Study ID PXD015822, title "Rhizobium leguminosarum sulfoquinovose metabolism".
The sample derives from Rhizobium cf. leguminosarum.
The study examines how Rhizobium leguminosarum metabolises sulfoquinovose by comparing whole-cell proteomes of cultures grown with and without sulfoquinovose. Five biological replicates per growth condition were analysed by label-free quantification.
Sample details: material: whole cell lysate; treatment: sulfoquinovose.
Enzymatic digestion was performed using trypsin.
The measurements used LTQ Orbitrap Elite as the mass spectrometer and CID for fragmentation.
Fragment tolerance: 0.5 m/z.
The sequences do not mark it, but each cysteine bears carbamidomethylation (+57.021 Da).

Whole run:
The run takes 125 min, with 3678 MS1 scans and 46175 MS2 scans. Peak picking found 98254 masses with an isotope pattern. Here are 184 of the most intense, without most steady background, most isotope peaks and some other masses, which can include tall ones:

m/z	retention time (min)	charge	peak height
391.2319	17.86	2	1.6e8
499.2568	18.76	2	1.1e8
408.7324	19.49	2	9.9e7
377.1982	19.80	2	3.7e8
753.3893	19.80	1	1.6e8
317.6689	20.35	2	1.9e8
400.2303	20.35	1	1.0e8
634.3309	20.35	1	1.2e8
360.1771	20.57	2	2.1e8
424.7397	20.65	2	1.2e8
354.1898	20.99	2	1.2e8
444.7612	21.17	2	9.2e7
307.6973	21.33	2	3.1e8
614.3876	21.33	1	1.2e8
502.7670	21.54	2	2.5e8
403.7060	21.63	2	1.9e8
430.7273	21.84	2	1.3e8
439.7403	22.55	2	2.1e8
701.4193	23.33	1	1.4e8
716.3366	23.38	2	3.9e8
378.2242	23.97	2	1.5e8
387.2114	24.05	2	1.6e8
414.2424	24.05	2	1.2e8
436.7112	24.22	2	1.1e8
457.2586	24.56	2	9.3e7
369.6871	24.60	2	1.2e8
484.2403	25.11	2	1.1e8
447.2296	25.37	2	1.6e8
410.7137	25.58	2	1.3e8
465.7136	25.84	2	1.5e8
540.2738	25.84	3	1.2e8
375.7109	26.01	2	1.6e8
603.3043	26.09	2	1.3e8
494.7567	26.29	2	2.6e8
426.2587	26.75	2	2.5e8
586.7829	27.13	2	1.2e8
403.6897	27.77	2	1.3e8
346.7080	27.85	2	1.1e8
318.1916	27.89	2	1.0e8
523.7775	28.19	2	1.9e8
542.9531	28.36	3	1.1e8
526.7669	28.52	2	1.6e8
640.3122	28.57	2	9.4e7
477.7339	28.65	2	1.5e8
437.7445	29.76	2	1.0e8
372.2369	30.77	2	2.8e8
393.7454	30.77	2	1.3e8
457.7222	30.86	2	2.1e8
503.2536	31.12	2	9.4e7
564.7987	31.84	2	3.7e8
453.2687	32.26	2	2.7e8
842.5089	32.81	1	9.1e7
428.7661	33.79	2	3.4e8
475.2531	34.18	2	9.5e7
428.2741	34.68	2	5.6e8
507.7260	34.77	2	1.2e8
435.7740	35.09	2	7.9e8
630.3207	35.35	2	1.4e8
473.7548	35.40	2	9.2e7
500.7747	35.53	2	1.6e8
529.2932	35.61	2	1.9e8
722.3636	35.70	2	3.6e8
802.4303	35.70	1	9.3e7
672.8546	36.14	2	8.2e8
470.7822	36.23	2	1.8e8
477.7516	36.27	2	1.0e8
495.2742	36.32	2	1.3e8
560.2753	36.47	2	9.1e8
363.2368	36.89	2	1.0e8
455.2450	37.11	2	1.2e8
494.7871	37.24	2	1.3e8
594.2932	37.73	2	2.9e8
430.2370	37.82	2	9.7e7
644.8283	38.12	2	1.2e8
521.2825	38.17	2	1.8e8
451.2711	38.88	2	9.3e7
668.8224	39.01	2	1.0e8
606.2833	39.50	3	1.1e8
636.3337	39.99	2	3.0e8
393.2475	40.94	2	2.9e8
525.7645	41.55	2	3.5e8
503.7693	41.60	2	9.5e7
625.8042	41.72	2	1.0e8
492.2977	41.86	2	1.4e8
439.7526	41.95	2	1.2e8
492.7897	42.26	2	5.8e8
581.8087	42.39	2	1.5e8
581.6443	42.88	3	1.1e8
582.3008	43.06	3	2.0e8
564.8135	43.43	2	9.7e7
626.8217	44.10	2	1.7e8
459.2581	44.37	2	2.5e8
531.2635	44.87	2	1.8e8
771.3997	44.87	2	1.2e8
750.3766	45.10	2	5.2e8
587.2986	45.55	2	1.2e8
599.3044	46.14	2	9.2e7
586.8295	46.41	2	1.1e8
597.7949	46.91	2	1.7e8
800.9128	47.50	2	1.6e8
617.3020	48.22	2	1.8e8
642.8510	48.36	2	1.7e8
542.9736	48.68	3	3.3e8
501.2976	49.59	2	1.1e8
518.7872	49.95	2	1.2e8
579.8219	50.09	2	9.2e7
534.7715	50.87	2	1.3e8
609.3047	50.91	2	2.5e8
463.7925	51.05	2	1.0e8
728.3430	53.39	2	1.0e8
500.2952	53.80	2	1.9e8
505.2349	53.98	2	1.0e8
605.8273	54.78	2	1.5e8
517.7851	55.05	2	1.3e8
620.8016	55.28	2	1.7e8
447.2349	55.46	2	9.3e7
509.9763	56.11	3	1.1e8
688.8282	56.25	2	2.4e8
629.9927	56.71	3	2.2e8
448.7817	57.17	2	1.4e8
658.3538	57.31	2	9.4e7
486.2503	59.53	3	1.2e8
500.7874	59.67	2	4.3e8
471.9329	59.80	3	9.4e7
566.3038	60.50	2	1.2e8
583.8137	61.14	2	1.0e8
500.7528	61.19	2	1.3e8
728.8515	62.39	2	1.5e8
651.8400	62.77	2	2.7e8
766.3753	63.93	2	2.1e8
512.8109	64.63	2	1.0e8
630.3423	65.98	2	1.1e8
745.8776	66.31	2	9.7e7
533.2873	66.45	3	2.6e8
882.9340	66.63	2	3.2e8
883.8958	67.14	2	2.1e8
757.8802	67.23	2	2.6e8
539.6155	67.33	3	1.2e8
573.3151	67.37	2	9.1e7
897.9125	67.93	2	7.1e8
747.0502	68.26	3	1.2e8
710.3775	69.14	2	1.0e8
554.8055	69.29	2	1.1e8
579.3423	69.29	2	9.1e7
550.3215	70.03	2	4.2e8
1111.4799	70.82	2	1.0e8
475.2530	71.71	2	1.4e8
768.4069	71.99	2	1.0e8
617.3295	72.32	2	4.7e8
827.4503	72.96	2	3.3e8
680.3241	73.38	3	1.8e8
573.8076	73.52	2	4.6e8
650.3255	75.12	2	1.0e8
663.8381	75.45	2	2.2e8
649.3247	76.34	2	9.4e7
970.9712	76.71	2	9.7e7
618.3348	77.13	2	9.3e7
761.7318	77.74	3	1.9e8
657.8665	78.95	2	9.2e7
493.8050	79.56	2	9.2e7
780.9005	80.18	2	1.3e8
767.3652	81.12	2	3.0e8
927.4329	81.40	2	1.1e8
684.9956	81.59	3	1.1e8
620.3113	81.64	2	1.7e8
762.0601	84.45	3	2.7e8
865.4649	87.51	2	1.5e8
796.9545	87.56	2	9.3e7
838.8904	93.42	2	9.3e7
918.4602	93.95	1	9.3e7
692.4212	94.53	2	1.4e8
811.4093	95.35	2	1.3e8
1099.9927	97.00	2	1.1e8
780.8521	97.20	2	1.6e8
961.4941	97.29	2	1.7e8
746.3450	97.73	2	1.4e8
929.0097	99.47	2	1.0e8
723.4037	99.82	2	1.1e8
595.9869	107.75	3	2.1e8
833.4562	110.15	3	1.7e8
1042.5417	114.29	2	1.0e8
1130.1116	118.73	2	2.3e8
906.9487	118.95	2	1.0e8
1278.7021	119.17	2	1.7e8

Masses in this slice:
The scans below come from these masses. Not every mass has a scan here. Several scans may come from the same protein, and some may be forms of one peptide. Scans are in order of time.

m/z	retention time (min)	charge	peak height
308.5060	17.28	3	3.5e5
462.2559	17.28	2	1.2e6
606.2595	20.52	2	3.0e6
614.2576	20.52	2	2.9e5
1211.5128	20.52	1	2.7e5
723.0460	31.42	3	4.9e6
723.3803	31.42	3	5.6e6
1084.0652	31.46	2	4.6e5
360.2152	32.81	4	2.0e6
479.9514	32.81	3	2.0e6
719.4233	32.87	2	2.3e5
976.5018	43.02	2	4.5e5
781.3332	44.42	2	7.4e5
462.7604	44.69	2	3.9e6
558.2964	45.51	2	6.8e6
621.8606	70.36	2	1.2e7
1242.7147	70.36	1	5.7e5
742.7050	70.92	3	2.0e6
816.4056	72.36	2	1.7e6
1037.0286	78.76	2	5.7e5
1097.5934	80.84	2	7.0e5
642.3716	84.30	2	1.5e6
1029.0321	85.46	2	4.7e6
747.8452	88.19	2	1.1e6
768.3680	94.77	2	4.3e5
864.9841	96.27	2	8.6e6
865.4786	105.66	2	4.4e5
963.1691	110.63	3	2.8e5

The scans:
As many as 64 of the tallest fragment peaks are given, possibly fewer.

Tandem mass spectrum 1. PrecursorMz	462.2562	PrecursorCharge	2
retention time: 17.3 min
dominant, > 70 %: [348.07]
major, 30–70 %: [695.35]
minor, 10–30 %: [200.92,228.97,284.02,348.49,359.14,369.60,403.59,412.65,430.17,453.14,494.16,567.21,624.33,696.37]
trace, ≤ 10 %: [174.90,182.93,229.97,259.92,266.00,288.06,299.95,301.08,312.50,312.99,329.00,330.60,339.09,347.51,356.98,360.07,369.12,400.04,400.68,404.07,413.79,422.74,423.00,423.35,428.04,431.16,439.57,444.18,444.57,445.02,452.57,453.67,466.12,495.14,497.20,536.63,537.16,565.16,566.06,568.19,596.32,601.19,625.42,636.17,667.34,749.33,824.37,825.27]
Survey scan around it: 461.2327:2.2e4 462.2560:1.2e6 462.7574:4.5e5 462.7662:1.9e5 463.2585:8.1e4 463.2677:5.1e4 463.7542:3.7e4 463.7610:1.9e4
Peak labels: 348.07 (y7++), 695.35 (y7), 430.17 (y4), 412.65 (y8++), 696.37 (y7 iso1), 624.33 (y6), 228.97 (b2), 403.59 (y8-H2O++), 453.14 (prec-H2O++), 200.92 (a2), 567.21 (y5), 284.02 (y5++), 494.16 (b5), 359.14 (y3), 312.50 (y6++), 565.16 (b6), 625.42 (y6 iso1), 749.33 (b8), 568.19 (y5 iso1), 174.90 (y1), 431.16 (y4 iso1), 636.17 (b7), 824.37 (y8), 288.06 (y2), 339.09 (b4-H2O), 495.14 (b5 iso1), 466.12 (a5), 537.16 (a6), 566.06 (b6 iso1), 360.07 (y3 iso1), 825.27 (y8 iso1)
Leading candidate: VEAGHAAIR (confidence 99%)
Source protein: Hsp70 family protein (HLI17_10070, A0A7Y2R3L2, Rhizobium laguerreae)

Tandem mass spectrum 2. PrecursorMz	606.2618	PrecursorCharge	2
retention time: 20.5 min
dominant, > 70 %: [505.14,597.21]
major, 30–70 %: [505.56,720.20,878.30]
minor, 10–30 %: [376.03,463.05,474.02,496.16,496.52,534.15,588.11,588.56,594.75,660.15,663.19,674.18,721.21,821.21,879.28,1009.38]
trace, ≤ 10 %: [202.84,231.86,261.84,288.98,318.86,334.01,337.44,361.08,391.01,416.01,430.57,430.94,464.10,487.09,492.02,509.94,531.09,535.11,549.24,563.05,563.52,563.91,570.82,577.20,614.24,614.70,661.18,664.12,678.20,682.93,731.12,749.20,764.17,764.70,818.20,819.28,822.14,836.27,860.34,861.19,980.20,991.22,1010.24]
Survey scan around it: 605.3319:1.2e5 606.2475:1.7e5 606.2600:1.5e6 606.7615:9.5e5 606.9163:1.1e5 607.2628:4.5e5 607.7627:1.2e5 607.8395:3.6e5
Peak labels: 597.21 (prec-H2O++), 505.14 (y11++), 720.20 (y8), 878.30 (y10), 496.16 (y11-H2O++), 534.15 (y6), 463.05 (y5), 376.03 (y4), 1009.38 (y11), 821.21 (y9), 663.19 (y7), 879.28 (y10 iso1), 721.21 (y8 iso1), 474.02 (b5-H2O), 660.15 (b7-H2O), 492.02 (b5), 749.20 (b8), 549.24 (b6), 1010.24 (y11 iso1), 731.12 (b8-H2O), 531.09 (b6-H2O), 678.20 (b7), 535.11 (y6 iso1), 202.84 (b2), 860.34 (y10-H2O), 334.01 (b3), 836.27 (b9), 818.20 (b9-H2O), 980.20 (b11), 391.01 (b4), 822.14 (y9 iso1), 664.12 (y7 iso1), 661.18 (b7-H2O iso1), 819.28 (b9-H2O iso1)
Leading candidate: AMMGTGEASGSGR (confidence 99%)
Source protein: Cell division protein FtsZ (ftsZ, A0AAJ3A9B5, Rhizobium laguerreae)

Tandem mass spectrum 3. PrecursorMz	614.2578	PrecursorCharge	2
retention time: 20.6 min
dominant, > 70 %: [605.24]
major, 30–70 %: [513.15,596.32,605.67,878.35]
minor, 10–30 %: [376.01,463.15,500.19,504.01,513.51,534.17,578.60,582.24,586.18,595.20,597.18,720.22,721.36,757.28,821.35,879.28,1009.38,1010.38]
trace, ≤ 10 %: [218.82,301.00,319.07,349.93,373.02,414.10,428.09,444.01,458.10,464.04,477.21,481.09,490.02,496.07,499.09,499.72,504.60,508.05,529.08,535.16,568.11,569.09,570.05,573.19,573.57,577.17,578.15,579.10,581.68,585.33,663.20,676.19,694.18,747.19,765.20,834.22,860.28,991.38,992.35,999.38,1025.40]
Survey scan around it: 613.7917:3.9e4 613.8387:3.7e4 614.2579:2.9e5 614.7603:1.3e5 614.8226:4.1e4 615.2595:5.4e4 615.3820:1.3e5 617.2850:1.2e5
Relative to scan 2, the neutral mass is about 15.99 Da heavier. Shared peaks include that scan's y4, y5, y6, y7, y8, y9, y10 and y11. Shifted by that mass: that scan's b3 to 349.93, b5 to 508.05, b7 to 694.18, b8 to 765.20.
Peak labels: 605.24 (prec-H2O++), 878.35 (y10), 720.22 (y8), 463.15 (y5), 1009.38 (y11), 534.17 (y6), 1010.38 (y11 iso1), 376.01 (y4), 578.60 (y12++), 879.28 (y10 iso1), 821.35 (y9), 721.36 (y8 iso1), 508.05 (b5), 490.02 (b5-H2O), 991.38 (y11-H2O), 663.20 (y7), 765.20 (b8), 349.93 (b3), 676.19 (b7-H2O), 694.18 (b7), 834.22 (b9-H2O), 535.16 (y6 iso1), 747.19 (b8-H2O), 301.00 (y3-H2O), 1025.40 (a12), 319.07 (y3), 464.04 (y5 iso1), 860.28 (y10-H2O)
Leading candidate: AM(+15.99)MGTGEASGSGR (confidence 55%); AMM(+15.99)GTGEASGSGR (confidence 45%)
Source protein: Cell division protein FtsZ (ftsZ, A0AAJ3A9B5, Rhizobium laguerreae)

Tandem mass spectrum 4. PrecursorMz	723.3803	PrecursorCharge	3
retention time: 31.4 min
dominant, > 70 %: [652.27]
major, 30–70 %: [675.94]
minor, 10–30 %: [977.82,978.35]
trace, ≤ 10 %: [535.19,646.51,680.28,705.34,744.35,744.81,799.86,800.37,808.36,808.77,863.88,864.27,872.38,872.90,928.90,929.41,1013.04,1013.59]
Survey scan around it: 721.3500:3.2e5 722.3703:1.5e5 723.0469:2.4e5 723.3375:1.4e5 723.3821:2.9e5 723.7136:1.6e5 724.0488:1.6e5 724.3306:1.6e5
Peak labels: 652.27 (y17+++), 675.94 (y18+++), 977.82 (y17++), 744.81 (y13++), 872.90 (y15++), 808.77 (y14++), 929.41 (y16++)
Leading candidate: AAAPLQQPAAQQETFRPQSK picked at isotope +1 (confidence 90%)
Source protein: Cell division protein FtsZ (ftsZ, A0AAJ3A9B5, Rhizobium laguerreae)

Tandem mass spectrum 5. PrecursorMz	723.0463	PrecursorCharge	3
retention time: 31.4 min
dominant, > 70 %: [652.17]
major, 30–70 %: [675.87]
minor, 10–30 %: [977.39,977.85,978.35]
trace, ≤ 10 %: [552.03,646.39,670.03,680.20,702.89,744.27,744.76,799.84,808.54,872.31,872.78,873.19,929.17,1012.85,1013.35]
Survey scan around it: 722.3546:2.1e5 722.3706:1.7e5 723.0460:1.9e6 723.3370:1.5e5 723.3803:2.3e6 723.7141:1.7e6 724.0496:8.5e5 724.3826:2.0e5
Peak labels: 652.17 (y17+++), 675.87 (y18+++), 977.85 (y17++), 744.76 (y13++), 872.78 (y15++), 808.54 (y14++), 1013.35 (y18++)
Leading candidate: AAAPLQQPAAQQETFRPQSK (confidence 90%)
Source protein: Cell division protein FtsZ (ftsZ, A0AAJ3A9B5, Rhizobium laguerreae)

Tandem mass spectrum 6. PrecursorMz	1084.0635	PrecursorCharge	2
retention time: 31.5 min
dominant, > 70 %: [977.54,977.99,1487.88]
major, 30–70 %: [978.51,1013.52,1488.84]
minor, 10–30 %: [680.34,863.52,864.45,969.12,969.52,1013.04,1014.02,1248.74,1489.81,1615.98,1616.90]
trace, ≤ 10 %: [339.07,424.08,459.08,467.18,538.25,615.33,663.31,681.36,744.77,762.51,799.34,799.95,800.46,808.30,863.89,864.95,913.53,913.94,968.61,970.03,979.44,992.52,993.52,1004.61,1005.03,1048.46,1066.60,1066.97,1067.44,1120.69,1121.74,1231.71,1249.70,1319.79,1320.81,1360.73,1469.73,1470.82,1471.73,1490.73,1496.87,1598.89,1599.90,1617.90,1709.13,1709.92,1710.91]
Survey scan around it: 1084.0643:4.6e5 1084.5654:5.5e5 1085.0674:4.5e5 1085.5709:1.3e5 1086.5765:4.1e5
Peak labels: 977.99 (y17++), 1487.88 (y13), 1488.84 (y13 iso1), 1013.52 (y18++), 1248.74 (y10), 1615.98 (y14), 863.52 (y7), 1616.90 (y14 iso1), 680.34 (b7), 1709.13 (b16), 459.08 (y4), 1120.69 (y9), 1319.79 (y11), 1598.89 (y14-NH3), 1320.81 (y11 iso1), 1470.82 (y13-NH3), 992.52 (y8), 1121.74 (y9 iso1), 1249.70 (y10 iso1), 1599.90 (y14-NH3 iso1), 615.33 (y5), 1471.73 (y13-NH3 iso1), 1469.73 (y13-H2O), 681.36 (b7 iso1), 762.51 (y6), 1231.71 (y10-NH3), 663.31 (b7-NH3), 993.52 (y8 iso1)
Leading candidate: AAAPLQQPAAQQETFRPQSK (confidence 99%)
Source protein: Cell division protein FtsZ (ftsZ, A0AAJ3A9B5, Rhizobium laguerreae)

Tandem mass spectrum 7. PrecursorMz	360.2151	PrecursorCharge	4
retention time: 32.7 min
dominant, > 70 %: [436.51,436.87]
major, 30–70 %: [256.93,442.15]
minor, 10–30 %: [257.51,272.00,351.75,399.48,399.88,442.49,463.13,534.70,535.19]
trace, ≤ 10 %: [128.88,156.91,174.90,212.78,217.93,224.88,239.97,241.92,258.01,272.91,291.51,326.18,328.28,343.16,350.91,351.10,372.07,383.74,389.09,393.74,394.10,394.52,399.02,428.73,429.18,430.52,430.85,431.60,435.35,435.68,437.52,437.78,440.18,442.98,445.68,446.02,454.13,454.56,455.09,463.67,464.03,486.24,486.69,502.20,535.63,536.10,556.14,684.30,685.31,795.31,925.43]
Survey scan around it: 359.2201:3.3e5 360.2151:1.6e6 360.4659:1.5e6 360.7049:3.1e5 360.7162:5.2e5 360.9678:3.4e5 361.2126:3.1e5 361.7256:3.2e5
Peak labels: 256.93 (y4++), 442.15 (y11+++), 399.48 (y10+++), 272.00 (y2), 535.19 (y9++), 463.13 (b8++), 454.13 (b8-H2O++), 241.92 (b2), 372.07 (y6++), 428.73 (y7++), 174.90 (y1)
Leading candidate: LQKPDITELKPR (confidence 99%)
Source protein: Cell division protein FtsZ (ftsZ, A0AAJ3A9B5, Rhizobium laguerreae)

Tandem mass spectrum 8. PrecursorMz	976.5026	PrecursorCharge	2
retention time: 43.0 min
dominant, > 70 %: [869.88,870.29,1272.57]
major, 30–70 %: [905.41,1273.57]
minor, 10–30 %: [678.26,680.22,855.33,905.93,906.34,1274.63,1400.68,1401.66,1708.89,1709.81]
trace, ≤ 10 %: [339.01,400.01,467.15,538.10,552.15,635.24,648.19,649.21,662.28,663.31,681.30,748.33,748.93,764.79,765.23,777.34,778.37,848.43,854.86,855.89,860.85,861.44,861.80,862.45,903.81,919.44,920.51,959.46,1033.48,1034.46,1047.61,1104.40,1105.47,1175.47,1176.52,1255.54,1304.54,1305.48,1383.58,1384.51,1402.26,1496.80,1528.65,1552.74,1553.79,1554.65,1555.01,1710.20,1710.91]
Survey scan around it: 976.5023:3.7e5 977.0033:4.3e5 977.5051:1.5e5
Relative to scan 6, the neutral mass is about 215.12 Da lighter. Shared peaks include scan 6's b7 and b16. Shifted by that mass: scan 6's y5 to 400.01 (y3 here), y7 to 648.19 (y5 here), y9 to 905.41 (y7 here), y10 to 1033.48 (y8 here), y11 to 1104.40 (y9 here).
Peak labels: 870.29 (y15++), 1272.57 (y11), 1273.57 (y11 iso1), 905.41 (y7), 905.93 (y16++), 1400.68 (y12), 680.22 (b7), 1709.81 (b16 iso1), 1401.66 (y12 iso1), 855.33 (b16++), 1708.89 (b16), 1552.74 (b15), 1033.48 (y8), 861.44 (y15-H2O++ or y15-NH3++), 1104.40 (y9), 1304.54 (b13), 400.01 (y3), 648.19 (y5), 1553.79 (b15 iso1), 663.31 (b7-NH3), 848.43 (b9), 1305.48 (b13 iso1), 1105.47 (y9 iso1), 1047.61 (b11), 681.30 (b7 iso1), 1034.46 (y8 iso1), 919.44 (b10), 1528.65 (y13), 764.79 (y13++), 662.28 (b7-H2O), 552.15 (b6), 1383.58 (y12-NH3), 1255.54 (y11-NH3), 1384.51 (y12-NH3 iso1)
Leading candidate: AAAPLQQPAAQQETFRPQ (confidence 99%)
Source protein: Cell division protein FtsZ (ftsZ, A0AAJ3A9B5, Rhizobium laguerreae)

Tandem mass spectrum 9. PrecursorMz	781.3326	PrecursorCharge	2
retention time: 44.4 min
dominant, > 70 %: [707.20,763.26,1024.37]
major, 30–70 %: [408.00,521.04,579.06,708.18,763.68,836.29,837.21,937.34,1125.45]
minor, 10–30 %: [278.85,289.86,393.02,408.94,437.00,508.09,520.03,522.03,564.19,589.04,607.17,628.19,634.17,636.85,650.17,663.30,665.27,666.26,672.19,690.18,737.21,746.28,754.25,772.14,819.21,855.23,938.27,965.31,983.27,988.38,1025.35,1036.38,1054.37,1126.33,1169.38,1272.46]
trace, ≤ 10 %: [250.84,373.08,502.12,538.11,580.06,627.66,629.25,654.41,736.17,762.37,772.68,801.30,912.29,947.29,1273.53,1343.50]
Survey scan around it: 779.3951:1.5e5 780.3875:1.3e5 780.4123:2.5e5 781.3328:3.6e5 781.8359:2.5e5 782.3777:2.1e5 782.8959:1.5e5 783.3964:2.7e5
Peak labels: 707.20 (y7), 1024.37 (y10), 1125.45 (y11), 579.06 (y5), 836.29 (y8), 937.34 (y9), 708.18 (y7 iso1), 837.21 (y8 iso1), 508.09 (y4), 650.17 (y6), 1025.35 (y10 iso1), 672.19 (y13++), 393.02 (y3), 819.21 (y8-NH3), 772.14 (prec-H2O++), 1126.33 (y11 iso1), 855.23 (b8), 520.03 (b5-H2O), 636.85 (y12++), 690.18 (y7-NH3), 1054.37 (b11), 983.27 (b10), 1169.38 (b12), 607.17 (b6-H2O), 938.27 (y9 iso1), 965.31 (b10-H2O), 1036.38 (b11-H2O), 1272.46 (y12), 289.86 (b3), 437.00 (b4), 1343.50 (y13), 538.11 (b5), 1273.53 (y12 iso1), 580.06 (y5 iso1), 912.29 (b9)
Leading candidate: SMAFTSTEGAADSMR (confidence 99%)
Source protein: Hsp70 family protein (HLI17_10070, A0A7Y2R3L2, Rhizobium laguerreae)

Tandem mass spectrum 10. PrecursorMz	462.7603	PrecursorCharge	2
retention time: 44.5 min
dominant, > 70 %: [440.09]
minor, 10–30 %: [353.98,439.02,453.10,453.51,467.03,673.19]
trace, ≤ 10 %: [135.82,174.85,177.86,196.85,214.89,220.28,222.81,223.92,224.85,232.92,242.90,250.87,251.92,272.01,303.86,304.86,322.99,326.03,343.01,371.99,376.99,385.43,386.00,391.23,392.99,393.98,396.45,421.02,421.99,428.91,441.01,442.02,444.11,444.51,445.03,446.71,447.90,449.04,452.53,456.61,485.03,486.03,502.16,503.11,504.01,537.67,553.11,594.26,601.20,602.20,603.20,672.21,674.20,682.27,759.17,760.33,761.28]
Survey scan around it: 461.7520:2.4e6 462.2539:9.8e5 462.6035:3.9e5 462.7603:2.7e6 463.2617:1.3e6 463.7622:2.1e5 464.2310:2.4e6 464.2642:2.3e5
Peak labels: 440.09 (y4), 353.98 (b3-H2O), 453.51 (prec-H2O++), 467.03 (b4-H2O), 441.01 (y4 iso1), 485.03 (b4), 371.99 (b3), 682.27 (y6), 553.11 (y5), 242.90 (b2), 272.01 (y2), 486.03 (b4 iso1)
Leading candidate: ELEIPAPR (confidence 98%)
Source protein: Cell division protein FtsZ (ftsZ, A0AAJ3A9B5, Rhizobium laguerreae)

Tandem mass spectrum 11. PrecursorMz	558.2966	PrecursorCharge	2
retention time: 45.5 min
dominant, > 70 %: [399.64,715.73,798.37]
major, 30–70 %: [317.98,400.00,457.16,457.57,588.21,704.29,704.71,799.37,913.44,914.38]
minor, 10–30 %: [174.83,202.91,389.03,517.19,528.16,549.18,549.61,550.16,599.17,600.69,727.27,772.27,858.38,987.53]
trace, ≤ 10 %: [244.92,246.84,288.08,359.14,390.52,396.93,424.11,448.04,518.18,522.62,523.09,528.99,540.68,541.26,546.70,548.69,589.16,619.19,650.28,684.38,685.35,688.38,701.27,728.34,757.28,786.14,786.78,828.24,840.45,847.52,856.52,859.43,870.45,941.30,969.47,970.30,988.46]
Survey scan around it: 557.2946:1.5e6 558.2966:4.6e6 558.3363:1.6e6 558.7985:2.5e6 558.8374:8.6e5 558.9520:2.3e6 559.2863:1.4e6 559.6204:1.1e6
Peak labels: 798.37 (y7), 399.64 (y7++), 913.44 (y8), 457.16 (y8++), 914.38 (y8 iso1), 588.21 (y5), 799.37 (y7 iso1), 317.98 (b3), 549.18 (prec-H2O++), 517.19 (y4), 389.03 (y3), 599.17 (b6), 202.91 (b2), 727.27 (b7), 528.16 (b5), 701.27 (y6), 589.16 (y5 iso1), 288.08 (y2), 728.34 (b7 iso1), 522.62 (y9++), 518.18 (y4 iso1), 828.24 (b8), 528.99 (b5 iso1), 684.38 (y6-NH3), 941.30 (b9)
Leading candidate: AMDPIAQTIR (confidence 99%)
Source protein: Cell division protein FtsZ (ftsZ, A0AAJ3A9B5, Rhizobium laguerreae)

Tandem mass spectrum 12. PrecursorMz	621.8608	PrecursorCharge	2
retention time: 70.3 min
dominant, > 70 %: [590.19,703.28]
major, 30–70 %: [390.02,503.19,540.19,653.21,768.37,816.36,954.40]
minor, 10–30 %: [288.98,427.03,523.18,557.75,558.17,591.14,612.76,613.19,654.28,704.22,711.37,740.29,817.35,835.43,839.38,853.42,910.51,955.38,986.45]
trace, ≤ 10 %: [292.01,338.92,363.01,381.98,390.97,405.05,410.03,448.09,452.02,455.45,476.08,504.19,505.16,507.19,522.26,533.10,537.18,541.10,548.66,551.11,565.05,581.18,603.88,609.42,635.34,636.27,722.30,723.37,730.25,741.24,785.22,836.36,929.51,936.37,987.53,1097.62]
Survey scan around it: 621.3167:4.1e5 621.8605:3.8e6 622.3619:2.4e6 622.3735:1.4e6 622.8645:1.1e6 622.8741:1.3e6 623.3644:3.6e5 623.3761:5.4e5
Peak labels: 590.19 (y6), 703.28 (y7), 816.36 (y8), 653.21 (b7), 390.02 (y4), 540.19 (b6), 503.19 (y5), 954.40 (b10), 288.98 (y3), 427.03 (b5), 835.43 (b9-H2O), 740.29 (b8), 986.45 (y10), 817.35 (y8 iso1), 612.76 (prec-H2O++), 704.22 (y7 iso1), 591.14 (y6 iso1), 557.75 (y11++), 955.38 (b10 iso1), 853.42 (b9), 523.18 (b6-NH3), 654.28 (b7 iso1), 635.34 (b7-H2O), 390.97 (y4 iso1), 722.30 (b8-H2O), 504.19 (y5 iso1), 936.37 (b10-H2O), 741.24 (b8 iso1), 410.03 (b5-NH3), 541.10 (b6 iso1), 987.53 (y10 iso1), 522.26 (b6-H2O), 929.51 (y9)
Leading candidate: GAQGLLISITGGR (confidence 99%)
Source protein: Cell division protein FtsZ (ftsZ, A0AAJ3A9B5, Rhizobium laguerreae)

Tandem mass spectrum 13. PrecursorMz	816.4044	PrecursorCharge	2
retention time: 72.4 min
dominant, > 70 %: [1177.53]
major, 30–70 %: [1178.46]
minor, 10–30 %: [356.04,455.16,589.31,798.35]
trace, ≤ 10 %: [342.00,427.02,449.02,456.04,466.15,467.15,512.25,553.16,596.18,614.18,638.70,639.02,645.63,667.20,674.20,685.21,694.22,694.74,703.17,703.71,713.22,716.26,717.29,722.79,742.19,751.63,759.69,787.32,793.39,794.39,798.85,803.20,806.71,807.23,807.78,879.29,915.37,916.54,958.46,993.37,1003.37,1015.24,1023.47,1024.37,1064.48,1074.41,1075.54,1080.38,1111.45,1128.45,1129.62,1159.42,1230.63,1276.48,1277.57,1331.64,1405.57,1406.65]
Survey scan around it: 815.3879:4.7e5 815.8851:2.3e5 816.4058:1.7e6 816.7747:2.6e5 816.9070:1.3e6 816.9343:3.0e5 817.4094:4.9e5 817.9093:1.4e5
Peak labels: 1177.53 (y10), 1178.46 (y10 iso1), 589.31 (y10++), 356.04 (b3), 455.16 (b4), 638.70 (y11++), 1276.48 (y11), 1405.57 (y12), 716.26 (y6), 1277.57 (y11 iso1), 553.16 (y5), 703.17 (y12++), 879.29 (y7), 1406.65 (y12 iso1), 1080.38 (y9), 456.04 (b4 iso1), 449.02 (y4-NH3), 717.29 (y6 iso1), 1159.42 (y10-H2O), 466.15 (y4)
Leading candidate: ILEVPSNYYSSFGR (confidence 99%)
Source protein: Hsp70 family protein (HLI17_10070, A0A7Y2R3L2, Rhizobium laguerreae)

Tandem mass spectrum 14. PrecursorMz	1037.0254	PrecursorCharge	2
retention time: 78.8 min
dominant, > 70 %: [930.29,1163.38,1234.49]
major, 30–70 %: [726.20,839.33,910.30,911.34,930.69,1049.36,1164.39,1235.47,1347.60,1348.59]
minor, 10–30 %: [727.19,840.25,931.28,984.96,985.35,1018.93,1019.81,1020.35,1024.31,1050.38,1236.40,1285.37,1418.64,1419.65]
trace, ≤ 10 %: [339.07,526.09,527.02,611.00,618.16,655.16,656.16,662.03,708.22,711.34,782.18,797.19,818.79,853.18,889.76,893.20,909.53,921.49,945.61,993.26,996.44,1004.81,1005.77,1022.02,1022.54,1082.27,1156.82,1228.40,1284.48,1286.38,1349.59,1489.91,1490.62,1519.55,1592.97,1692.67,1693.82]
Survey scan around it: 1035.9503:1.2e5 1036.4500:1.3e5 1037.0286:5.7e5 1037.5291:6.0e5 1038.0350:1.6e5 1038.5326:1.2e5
Peak labels: 1163.38 (y10), 1234.49 (y11), 1235.47 (y11 iso1), 1164.39 (y10 iso1), 1049.36 (y9), 726.20 (b8 or y6), 839.33 (b9), 1347.60 (y12 or b14), 910.30 (b10), 1050.38 (y9 iso1), 840.25 (b9 iso1), 1418.64 (y13), 1419.65 (y13 iso1), 1024.31 (b11), 996.44 (a11), 611.00 (y5), 655.16 (b7), 893.20 (b10-NH3), 1692.67 (b17)
Leading candidate: ALQAAEAAIANPLLDETSM(+15.99)K (confidence 99%)
Source protein: Cell division protein FtsZ (ftsZ, A0AAJ3A9B5, Rhizobium laguerreae)

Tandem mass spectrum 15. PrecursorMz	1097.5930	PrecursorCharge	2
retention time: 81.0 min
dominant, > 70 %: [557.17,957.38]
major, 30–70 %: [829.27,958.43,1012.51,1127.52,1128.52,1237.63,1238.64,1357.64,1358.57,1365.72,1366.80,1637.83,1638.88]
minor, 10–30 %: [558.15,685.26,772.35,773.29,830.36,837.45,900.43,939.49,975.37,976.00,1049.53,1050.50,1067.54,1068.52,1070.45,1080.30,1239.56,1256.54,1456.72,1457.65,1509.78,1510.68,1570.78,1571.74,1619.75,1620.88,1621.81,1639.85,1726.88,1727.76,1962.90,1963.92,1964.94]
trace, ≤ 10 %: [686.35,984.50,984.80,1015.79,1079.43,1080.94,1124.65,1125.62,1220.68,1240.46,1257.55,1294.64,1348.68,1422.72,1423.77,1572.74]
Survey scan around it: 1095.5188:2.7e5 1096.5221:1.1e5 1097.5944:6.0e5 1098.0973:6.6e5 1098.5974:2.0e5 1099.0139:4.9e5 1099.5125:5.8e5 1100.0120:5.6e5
Peak labels: 957.38 (y10), 557.17 (y5), 1637.83 (b17), 1638.88 (b17 iso1), 1237.63 (b12), 829.27 (y8), 1127.52 (y12), 1357.64 (y14), 1358.57 (y14 iso1), 958.43 (y10 iso1), 1128.52 (y12 iso1), 1365.72 (b14), 1238.64 (b12 iso1), 1366.80 (b14 iso1), 830.36 (y8 iso1), 1067.54 (b10), 1571.74 (y16 iso1), 1570.78 (y16), 900.43 (y9), 837.45 (b8), 1620.88 (b17-NH3), 558.15 (y5 iso1), 1619.75 (b17-H2O), 1510.68 (b16 iso1), 1963.92 (b20 iso1), 1456.72 (y15), 1256.54 (y13), 1726.88 (y18), 939.49 (y10-H2O), 1509.78 (b16), 1727.76 (y18 iso1), 772.35 (y7), 1068.52 (b10 iso1), 1457.65 (y15 iso1), 1050.50 (b10-NH3), 1070.45 (y11), 1049.53 (b10-H2O), 685.26 (y6), 1962.90 (b20), 1621.81 (b17-NH3 iso1), 984.50 (y20++), 1422.72 (b15), 1220.68 (b12-NH3), 1294.64 (b13), 1348.68 (b14-NH3), 1423.77 (b15 iso1), 1257.55 (y13 iso1), 1124.65 (b11)
Leading candidate: IIQLGVNVTEGLGAGSQPEVGR (confidence 99%)
Source protein: Cell division protein FtsZ (ftsZ, A0AAJ3A9B5, Rhizobium laguerreae)

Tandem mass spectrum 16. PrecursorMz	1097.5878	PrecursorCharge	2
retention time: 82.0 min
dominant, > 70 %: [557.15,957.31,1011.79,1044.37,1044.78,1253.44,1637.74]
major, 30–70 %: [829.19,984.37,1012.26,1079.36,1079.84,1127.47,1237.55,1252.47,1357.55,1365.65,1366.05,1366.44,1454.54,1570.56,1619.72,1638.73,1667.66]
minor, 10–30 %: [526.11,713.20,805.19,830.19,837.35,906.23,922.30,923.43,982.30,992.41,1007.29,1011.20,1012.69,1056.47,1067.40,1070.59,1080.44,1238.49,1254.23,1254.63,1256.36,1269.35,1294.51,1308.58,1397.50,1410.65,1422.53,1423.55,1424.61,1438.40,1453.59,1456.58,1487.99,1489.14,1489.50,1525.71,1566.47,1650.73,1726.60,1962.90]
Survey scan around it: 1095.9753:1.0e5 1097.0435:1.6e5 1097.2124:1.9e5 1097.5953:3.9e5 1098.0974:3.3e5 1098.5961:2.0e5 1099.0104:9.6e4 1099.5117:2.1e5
The same precursor as scan 15. Recurring here: that scan's y11, y12, y13, y14, y15, y16, y18 and y20++.
Peak labels: 957.31 (y10), 1637.74 (b17), 557.15 (y5), 1127.47 (y12), 1237.55 (b12), 829.19 (y8), 1357.55 (y14), 1638.73 (b17 iso1), 984.37 (y20++), 1365.65 (b14), 1619.72 (b17-H2O), 1570.56 (y16), 1422.53 (b15), 1423.55 (b15 iso1), 1070.59 (y11), 1067.40 (b10), 837.35 (b8), 1456.58 (y15), 1294.51 (b13), 1962.90 (b20), 1726.60 (y18), 1256.36 (y13), 830.19 (y8 iso1)
Leading candidate: IIQLGVNVTEGLGAGSQPEVGR (confidence 90%)
Source protein: Cell division protein FtsZ (ftsZ, A0AAJ3A9B5, Rhizobium laguerreae)

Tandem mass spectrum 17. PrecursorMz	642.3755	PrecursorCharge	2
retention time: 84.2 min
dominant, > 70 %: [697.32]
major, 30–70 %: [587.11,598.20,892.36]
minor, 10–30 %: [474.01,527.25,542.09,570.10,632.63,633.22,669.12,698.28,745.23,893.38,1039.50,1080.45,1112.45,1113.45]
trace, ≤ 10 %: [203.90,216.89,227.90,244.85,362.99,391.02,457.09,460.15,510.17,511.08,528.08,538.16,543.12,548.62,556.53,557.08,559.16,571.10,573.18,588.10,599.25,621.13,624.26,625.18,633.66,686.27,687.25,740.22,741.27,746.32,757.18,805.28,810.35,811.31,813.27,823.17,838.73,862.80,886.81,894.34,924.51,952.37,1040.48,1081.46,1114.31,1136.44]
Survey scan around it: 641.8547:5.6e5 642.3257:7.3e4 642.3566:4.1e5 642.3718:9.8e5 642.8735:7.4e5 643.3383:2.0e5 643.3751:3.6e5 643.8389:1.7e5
Peak labels: 697.32 (y7), 587.11 (b5), 598.20 (y6), 527.25 (y5), 1039.50 (y10), 570.10 (b5-NH3), 698.28 (y7 iso1), 633.22 (prec-H2O++), 1080.45 (b10), 669.12 (b6-NH3), 474.01 (b4), 588.10 (b5 iso1), 740.22 (b7-NH3), 559.16 (a5), 686.27 (b6), 599.25 (y6 iso1), 810.35 (y8), 924.51 (y9), 757.18 (b7), 203.90 (y2), 1040.48 (y10 iso1), 510.17 (y5-NH3), 571.10 (b5-NH3 iso1), 1081.46 (b10 iso1), 457.09 (b4-NH3), 528.08 (y5 iso1), 741.27 (b7-NH3 iso1)
Leading candidate: MIDNIVAPLIGK (confidence 99%)
Source protein: Hsp70 family protein (HLI17_10070, A0A7Y2R3L2, Rhizobium laguerreae)

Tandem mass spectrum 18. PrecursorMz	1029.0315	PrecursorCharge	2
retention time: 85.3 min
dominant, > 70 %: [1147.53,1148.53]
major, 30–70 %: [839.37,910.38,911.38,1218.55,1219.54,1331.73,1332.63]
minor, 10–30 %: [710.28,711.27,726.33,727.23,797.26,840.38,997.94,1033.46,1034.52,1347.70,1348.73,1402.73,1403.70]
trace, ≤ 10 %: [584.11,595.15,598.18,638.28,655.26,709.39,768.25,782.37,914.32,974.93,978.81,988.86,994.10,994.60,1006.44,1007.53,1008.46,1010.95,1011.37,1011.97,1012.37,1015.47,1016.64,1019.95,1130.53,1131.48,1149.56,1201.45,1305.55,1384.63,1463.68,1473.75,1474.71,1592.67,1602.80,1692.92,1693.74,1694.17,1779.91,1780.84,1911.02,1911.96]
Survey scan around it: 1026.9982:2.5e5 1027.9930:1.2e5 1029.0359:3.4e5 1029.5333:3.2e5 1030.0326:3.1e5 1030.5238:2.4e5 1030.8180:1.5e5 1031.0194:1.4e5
Compared with scan 14, this peptide measures about 15.99 Da lighter. The peaks in common include that scan's b7, b9, b10 and b17. Moved by the same mass: that scan's y5 to 595.15, y9 to 1033.46, y10 to 1147.53, y11 to 1218.55, y13 to 1402.73.
Peak labels: 1147.53 (y10), 1148.53 (y10 iso1), 1218.55 (y11), 1219.54 (y11 iso1), 910.38 (b10), 839.37 (b9), 1332.63 (y12 iso1), 911.38 (b10 iso1), 1331.73 (y12), 1033.46 (y9), 726.33 (b8), 1034.52 (y9 iso1), 1403.70 (y13 iso1), 1402.73 (y13), 840.38 (b9 iso1), 727.23 (b8 iso1), 1347.70 (b14), 710.28 (y6), 1348.73 (b14 iso1), 655.26 (b7), 1692.92 (b17), 1693.74 (b17 iso1), 1130.53 (y10-NH3), 1007.53 (b11-NH3), 1474.71 (y14 iso1), 1473.75 (y14), 1019.95 (prec-H2O++), 1911.96 (b19 iso1), 1780.84 (b18 iso1), 595.15 (y5), 1015.47 (y9-H2O), 638.28 (b7-NH3), 1602.80 (y15), 1779.91 (b18), 1006.44 (b11-H2O), 1131.48 (y10-NH3 iso1), 1201.45 (y11-NH3), 709.39 (b8-NH3), 584.11 (b6), 1384.63 (y13-H2O), 1008.46 (b11-NH3 iso1), 1911.02 (b19)
Leading candidate: ALQAAEAAIANPLLDETSMK (confidence 99%)
Source protein: Cell division protein FtsZ (ftsZ, A0AAJ3A9B5, Rhizobium laguerreae)

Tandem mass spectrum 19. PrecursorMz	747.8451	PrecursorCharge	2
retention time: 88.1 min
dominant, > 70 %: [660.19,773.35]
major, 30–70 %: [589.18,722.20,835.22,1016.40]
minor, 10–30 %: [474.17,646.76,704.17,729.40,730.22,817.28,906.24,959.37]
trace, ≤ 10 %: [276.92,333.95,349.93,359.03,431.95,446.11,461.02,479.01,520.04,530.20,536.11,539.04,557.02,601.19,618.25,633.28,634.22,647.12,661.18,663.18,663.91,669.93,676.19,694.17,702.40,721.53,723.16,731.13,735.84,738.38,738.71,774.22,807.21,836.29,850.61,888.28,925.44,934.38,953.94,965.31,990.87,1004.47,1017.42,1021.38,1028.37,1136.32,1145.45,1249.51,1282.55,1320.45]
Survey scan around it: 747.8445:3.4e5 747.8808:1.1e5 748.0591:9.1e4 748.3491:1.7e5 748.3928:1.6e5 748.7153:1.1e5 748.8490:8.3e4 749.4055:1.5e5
Peak labels: 660.19 (y6), 773.35 (y7), 1016.40 (y9), 722.20 (b6), 835.22 (b7), 589.18 (y5), 646.76 (y11++), 959.37 (y8), 906.24 (b8), 704.17 (b6-H2O), 817.28 (b7-H2O), 474.17 (y4), 1145.45 (y10), 479.01 (b4), 738.71 (prec-H2O++), 774.22 (y7 iso1), 694.17 (a6), 1320.45 (b12), 661.18 (y6 iso1), 1136.32 (b10), 349.93 (b3), 888.28 (b8-H2O), 536.11 (b5), 1021.38 (b9), 723.16 (b6 iso1), 836.29 (b7 iso1), 1017.42 (y9 iso1), 359.03 (y3), 1249.51 (b11), 461.02 (b4-H2O)
Leading candidate: SDFEGWIADDLAR (confidence 99%)
Source protein: Hsp70 family protein (HLI17_10070, A0A7Y2R3L2, Rhizobium laguerreae)

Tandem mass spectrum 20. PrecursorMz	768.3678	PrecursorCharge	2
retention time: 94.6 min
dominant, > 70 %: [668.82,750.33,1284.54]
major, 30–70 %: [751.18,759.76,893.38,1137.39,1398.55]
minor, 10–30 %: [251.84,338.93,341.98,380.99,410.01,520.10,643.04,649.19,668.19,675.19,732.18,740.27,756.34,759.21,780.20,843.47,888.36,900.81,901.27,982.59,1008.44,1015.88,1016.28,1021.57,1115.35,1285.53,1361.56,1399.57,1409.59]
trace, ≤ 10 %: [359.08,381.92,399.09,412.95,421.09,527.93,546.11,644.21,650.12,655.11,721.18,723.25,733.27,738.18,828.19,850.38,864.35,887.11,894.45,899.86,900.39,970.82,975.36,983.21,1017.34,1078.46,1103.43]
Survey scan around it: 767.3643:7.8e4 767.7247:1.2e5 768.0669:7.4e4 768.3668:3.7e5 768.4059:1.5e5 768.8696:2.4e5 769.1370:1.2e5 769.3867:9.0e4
Peak labels: 1284.54 (y10), 1398.55 (y11), 1137.39 (y9), 893.38 (y7), 1285.53 (y10 iso1), 380.99 (b3-H2O), 759.21 (prec-H2O++), 643.04 (b5), 520.10 (y4), 1008.44 (y8), 780.20 (y6), 251.84 (b2), 756.34 (b6), 649.19 (y5), 1016.28 (b8), 1399.57 (y11 iso1), 1361.56 (b11), 1115.35 (b9), 894.45 (y7 iso1), 527.93 (b4), 644.21 (b5 iso1), 650.12 (y5 iso1), 421.09 (y3), 887.11 (b7), 399.09 (b3), 738.18 (b6-H2O), 1017.34 (b8 iso1)
Leading candidate: HNFEDLMEVFVR (confidence 99%)
Source protein: Hsp70 family protein (HLI17_10070, A0A7Y2R3L2, Rhizobium laguerreae)

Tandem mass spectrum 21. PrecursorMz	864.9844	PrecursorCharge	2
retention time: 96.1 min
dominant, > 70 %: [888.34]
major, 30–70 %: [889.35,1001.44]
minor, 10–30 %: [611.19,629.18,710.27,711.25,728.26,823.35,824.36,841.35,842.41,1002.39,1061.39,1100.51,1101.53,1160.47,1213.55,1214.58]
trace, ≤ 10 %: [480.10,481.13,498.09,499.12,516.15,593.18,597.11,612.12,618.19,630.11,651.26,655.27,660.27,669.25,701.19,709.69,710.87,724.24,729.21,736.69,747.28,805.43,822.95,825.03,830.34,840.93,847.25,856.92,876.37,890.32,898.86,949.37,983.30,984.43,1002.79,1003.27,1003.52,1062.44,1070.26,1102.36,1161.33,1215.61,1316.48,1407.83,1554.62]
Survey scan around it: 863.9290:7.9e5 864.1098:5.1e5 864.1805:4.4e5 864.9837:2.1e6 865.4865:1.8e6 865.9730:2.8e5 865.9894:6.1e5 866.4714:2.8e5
Peak labels: 888.34 (y7), 889.35 (y7 iso1), 1001.44 (y8), 1002.39 (y8 iso1), 823.35 (b8-H2O), 1100.51 (y9), 841.35 (b8), 710.27 (b7-H2O), 1101.53 (y9 iso1), 728.26 (b7), 1213.55 (y10), 824.36 (b8-H2O iso1), 611.19 (b6-H2O), 842.41 (b8 iso1), 629.18 (b6), 1214.58 (y10 iso1), 729.21 (b7 iso1), 498.09 (b5-H2O), 516.15 (b5), 612.12 (b6-H2O iso1), 630.11 (b6 iso1), 660.27 (y5-NH3), 1554.62 (b14)
Leading candidate: SVDTLIVIPNQNLFR (confidence 90%)
Source protein: Cell division protein FtsZ (ftsZ, A0AAJ3A9B5, Rhizobium laguerreae)

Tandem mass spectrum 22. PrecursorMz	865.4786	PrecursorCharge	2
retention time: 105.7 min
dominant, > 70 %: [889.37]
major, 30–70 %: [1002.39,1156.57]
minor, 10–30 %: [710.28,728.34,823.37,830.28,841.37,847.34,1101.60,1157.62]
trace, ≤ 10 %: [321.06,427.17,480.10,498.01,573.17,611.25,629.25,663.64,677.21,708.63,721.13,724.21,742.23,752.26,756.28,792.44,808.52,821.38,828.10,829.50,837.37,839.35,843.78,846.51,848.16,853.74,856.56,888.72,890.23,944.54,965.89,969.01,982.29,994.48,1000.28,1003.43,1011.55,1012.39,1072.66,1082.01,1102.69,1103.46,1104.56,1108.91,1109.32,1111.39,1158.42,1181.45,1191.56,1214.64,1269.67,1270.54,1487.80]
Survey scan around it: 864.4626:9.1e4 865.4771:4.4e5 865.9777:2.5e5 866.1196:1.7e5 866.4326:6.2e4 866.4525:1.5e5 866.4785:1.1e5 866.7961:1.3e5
Relative to scan 21, this peptide measures about 0.99 Da heavier. The peaks in common include scan 21's b6, b7 and b8.
Peak labels: 889.37 (y7), 1002.39 (y8), 823.37 (b8-H2O), 841.37 (b8), 1101.60 (y9), 710.28 (b7-H2O), 728.34 (b7), 1214.64 (y10), 890.23 (y7 iso1), 611.25 (b6-H2O), 629.25 (b6), 1102.69 (y9 iso1), 792.44 (y6), 1181.45 (b11), 677.21 (y5), 856.56 (prec-H2O++), 1003.43 (y8 iso1)
Leading candidate: SVDTLIVIPN(+0.98)QNLFR (confidence 85%); SVDTLIVIPNQN(+0.98)LFR (confidence 5%); SVDTLIVIPNQ(+0.98)NLFR (confidence 5%)
Source protein: Cell division protein FtsZ (ftsZ, A0AAJ3A9B5, Rhizobium laguerreae)

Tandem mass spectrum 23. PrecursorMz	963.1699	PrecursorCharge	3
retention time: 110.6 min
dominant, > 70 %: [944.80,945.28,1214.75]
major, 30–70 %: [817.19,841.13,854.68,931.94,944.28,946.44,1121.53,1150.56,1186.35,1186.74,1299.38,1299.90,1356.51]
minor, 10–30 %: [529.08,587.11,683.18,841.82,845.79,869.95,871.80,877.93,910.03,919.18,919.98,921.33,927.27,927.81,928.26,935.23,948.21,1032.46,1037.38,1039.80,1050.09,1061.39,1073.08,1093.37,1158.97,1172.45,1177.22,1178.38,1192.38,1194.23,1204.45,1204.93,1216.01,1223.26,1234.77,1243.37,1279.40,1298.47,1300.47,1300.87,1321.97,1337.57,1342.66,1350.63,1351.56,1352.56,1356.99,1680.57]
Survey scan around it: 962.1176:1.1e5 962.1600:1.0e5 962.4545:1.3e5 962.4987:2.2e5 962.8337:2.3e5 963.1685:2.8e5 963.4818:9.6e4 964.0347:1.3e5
Peak labels: 1214.75 (b22++), 1299.90 (b24++), 854.68 (b16++), 1356.51 (b25++), 1150.56 (b21++), 817.19 (y15++), 1050.09 (b19++), 1178.38 (y10), 1243.37 (b23++), 1279.40 (y11), 1351.56 (y12 iso1), 1350.63 (y12), 587.11 (y5)
Leading candidate: IREEVDPDANIILGATFDESLEGIIR picked at isotope +2 (confidence 98%)
Source protein: Cell division protein FtsZ (ftsZ, A0AAJ3A9B5, Rhizobium laguerreae)

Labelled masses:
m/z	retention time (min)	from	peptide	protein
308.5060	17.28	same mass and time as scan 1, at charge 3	VEAGHAAIR	Hsp70 family protein (A0A7Y2R3L2)
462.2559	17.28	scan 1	VEAGHAAIR	Hsp70 family protein (A0A7Y2R3L2)
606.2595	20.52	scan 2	AMMGTGEASGSGR	ftsZ
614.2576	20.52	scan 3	AM(+15.99)MGTGEASGSGR (site uncertain)	ftsZ
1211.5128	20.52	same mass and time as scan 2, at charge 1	AMMGTGEASGSGR	ftsZ
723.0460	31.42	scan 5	AAAPLQQPAAQQETFRPQSK	ftsZ
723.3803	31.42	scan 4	AAAPLQQPAAQQETFRPQSK picked at isotope +1	ftsZ
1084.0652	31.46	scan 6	AAAPLQQPAAQQETFRPQSK	ftsZ
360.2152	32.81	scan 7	LQKPDITELKPR	ftsZ
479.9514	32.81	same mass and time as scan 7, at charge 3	LQKPDITELKPR	ftsZ
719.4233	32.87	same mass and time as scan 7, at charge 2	LQKPDITELKPR	ftsZ
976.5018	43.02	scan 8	AAAPLQQPAAQQETFRPQ	ftsZ
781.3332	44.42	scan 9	SMAFTSTEGAADSMR	Hsp70 family protein (A0A7Y2R3L2)
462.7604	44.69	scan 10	ELEIPAPR	ftsZ
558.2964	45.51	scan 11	AMDPIAQTIR	ftsZ
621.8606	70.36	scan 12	GAQGLLISITGGR	ftsZ
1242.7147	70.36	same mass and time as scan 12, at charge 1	GAQGLLISITGGR	ftsZ
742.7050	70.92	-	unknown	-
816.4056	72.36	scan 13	ILEVPSNYYSSFGR	Hsp70 family protein (A0A7Y2R3L2)
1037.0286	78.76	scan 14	ALQAAEAAIANPLLDETSM(+15.99)K	ftsZ
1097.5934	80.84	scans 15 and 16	IIQLGVNVTEGLGAGSQPEVGR	ftsZ
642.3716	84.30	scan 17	MIDNIVAPLIGK	Hsp70 family protein (A0A7Y2R3L2)
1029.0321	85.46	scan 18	ALQAAEAAIANPLLDETSMK	ftsZ
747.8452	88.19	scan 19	SDFEGWIADDLAR	Hsp70 family protein (A0A7Y2R3L2)
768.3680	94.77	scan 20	HNFEDLMEVFVR	Hsp70 family protein (A0A7Y2R3L2)
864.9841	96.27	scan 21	SVDTLIVIPNQNLFR	ftsZ
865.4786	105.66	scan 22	SVDTLIVIPN(+0.98)QNLFR (site uncertain)	ftsZ
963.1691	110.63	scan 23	IREEVDPDANIILGATFDESLEGIIR picked at isotope +2	ftsZ

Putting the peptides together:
- Scans 1, 9, 13, 17, 19 and 20: 6 peptides of Hsp70 family protein (HLI17_10070, A0A7Y2R3L2, Rhizobium laguerreae). These scans cover residues 26-40, 58-66, 100-111, 230-241, 251-264 and 343-355 of its 430 residues.
- Scans 2, 3, 4, 5, 6, 7, 8, 10, 11, 12, 14, 15, 16, 18, 21, 22 and 23: 11 peptides of Cell division protein FtsZ (ftsZ, A0AAJ3A9B5, Rhizobium laguerreae). These scans cover residues 5-16, 61-82, 160-174, 227-272, 286-311, 363-372 and 379-406 of its 575 residues.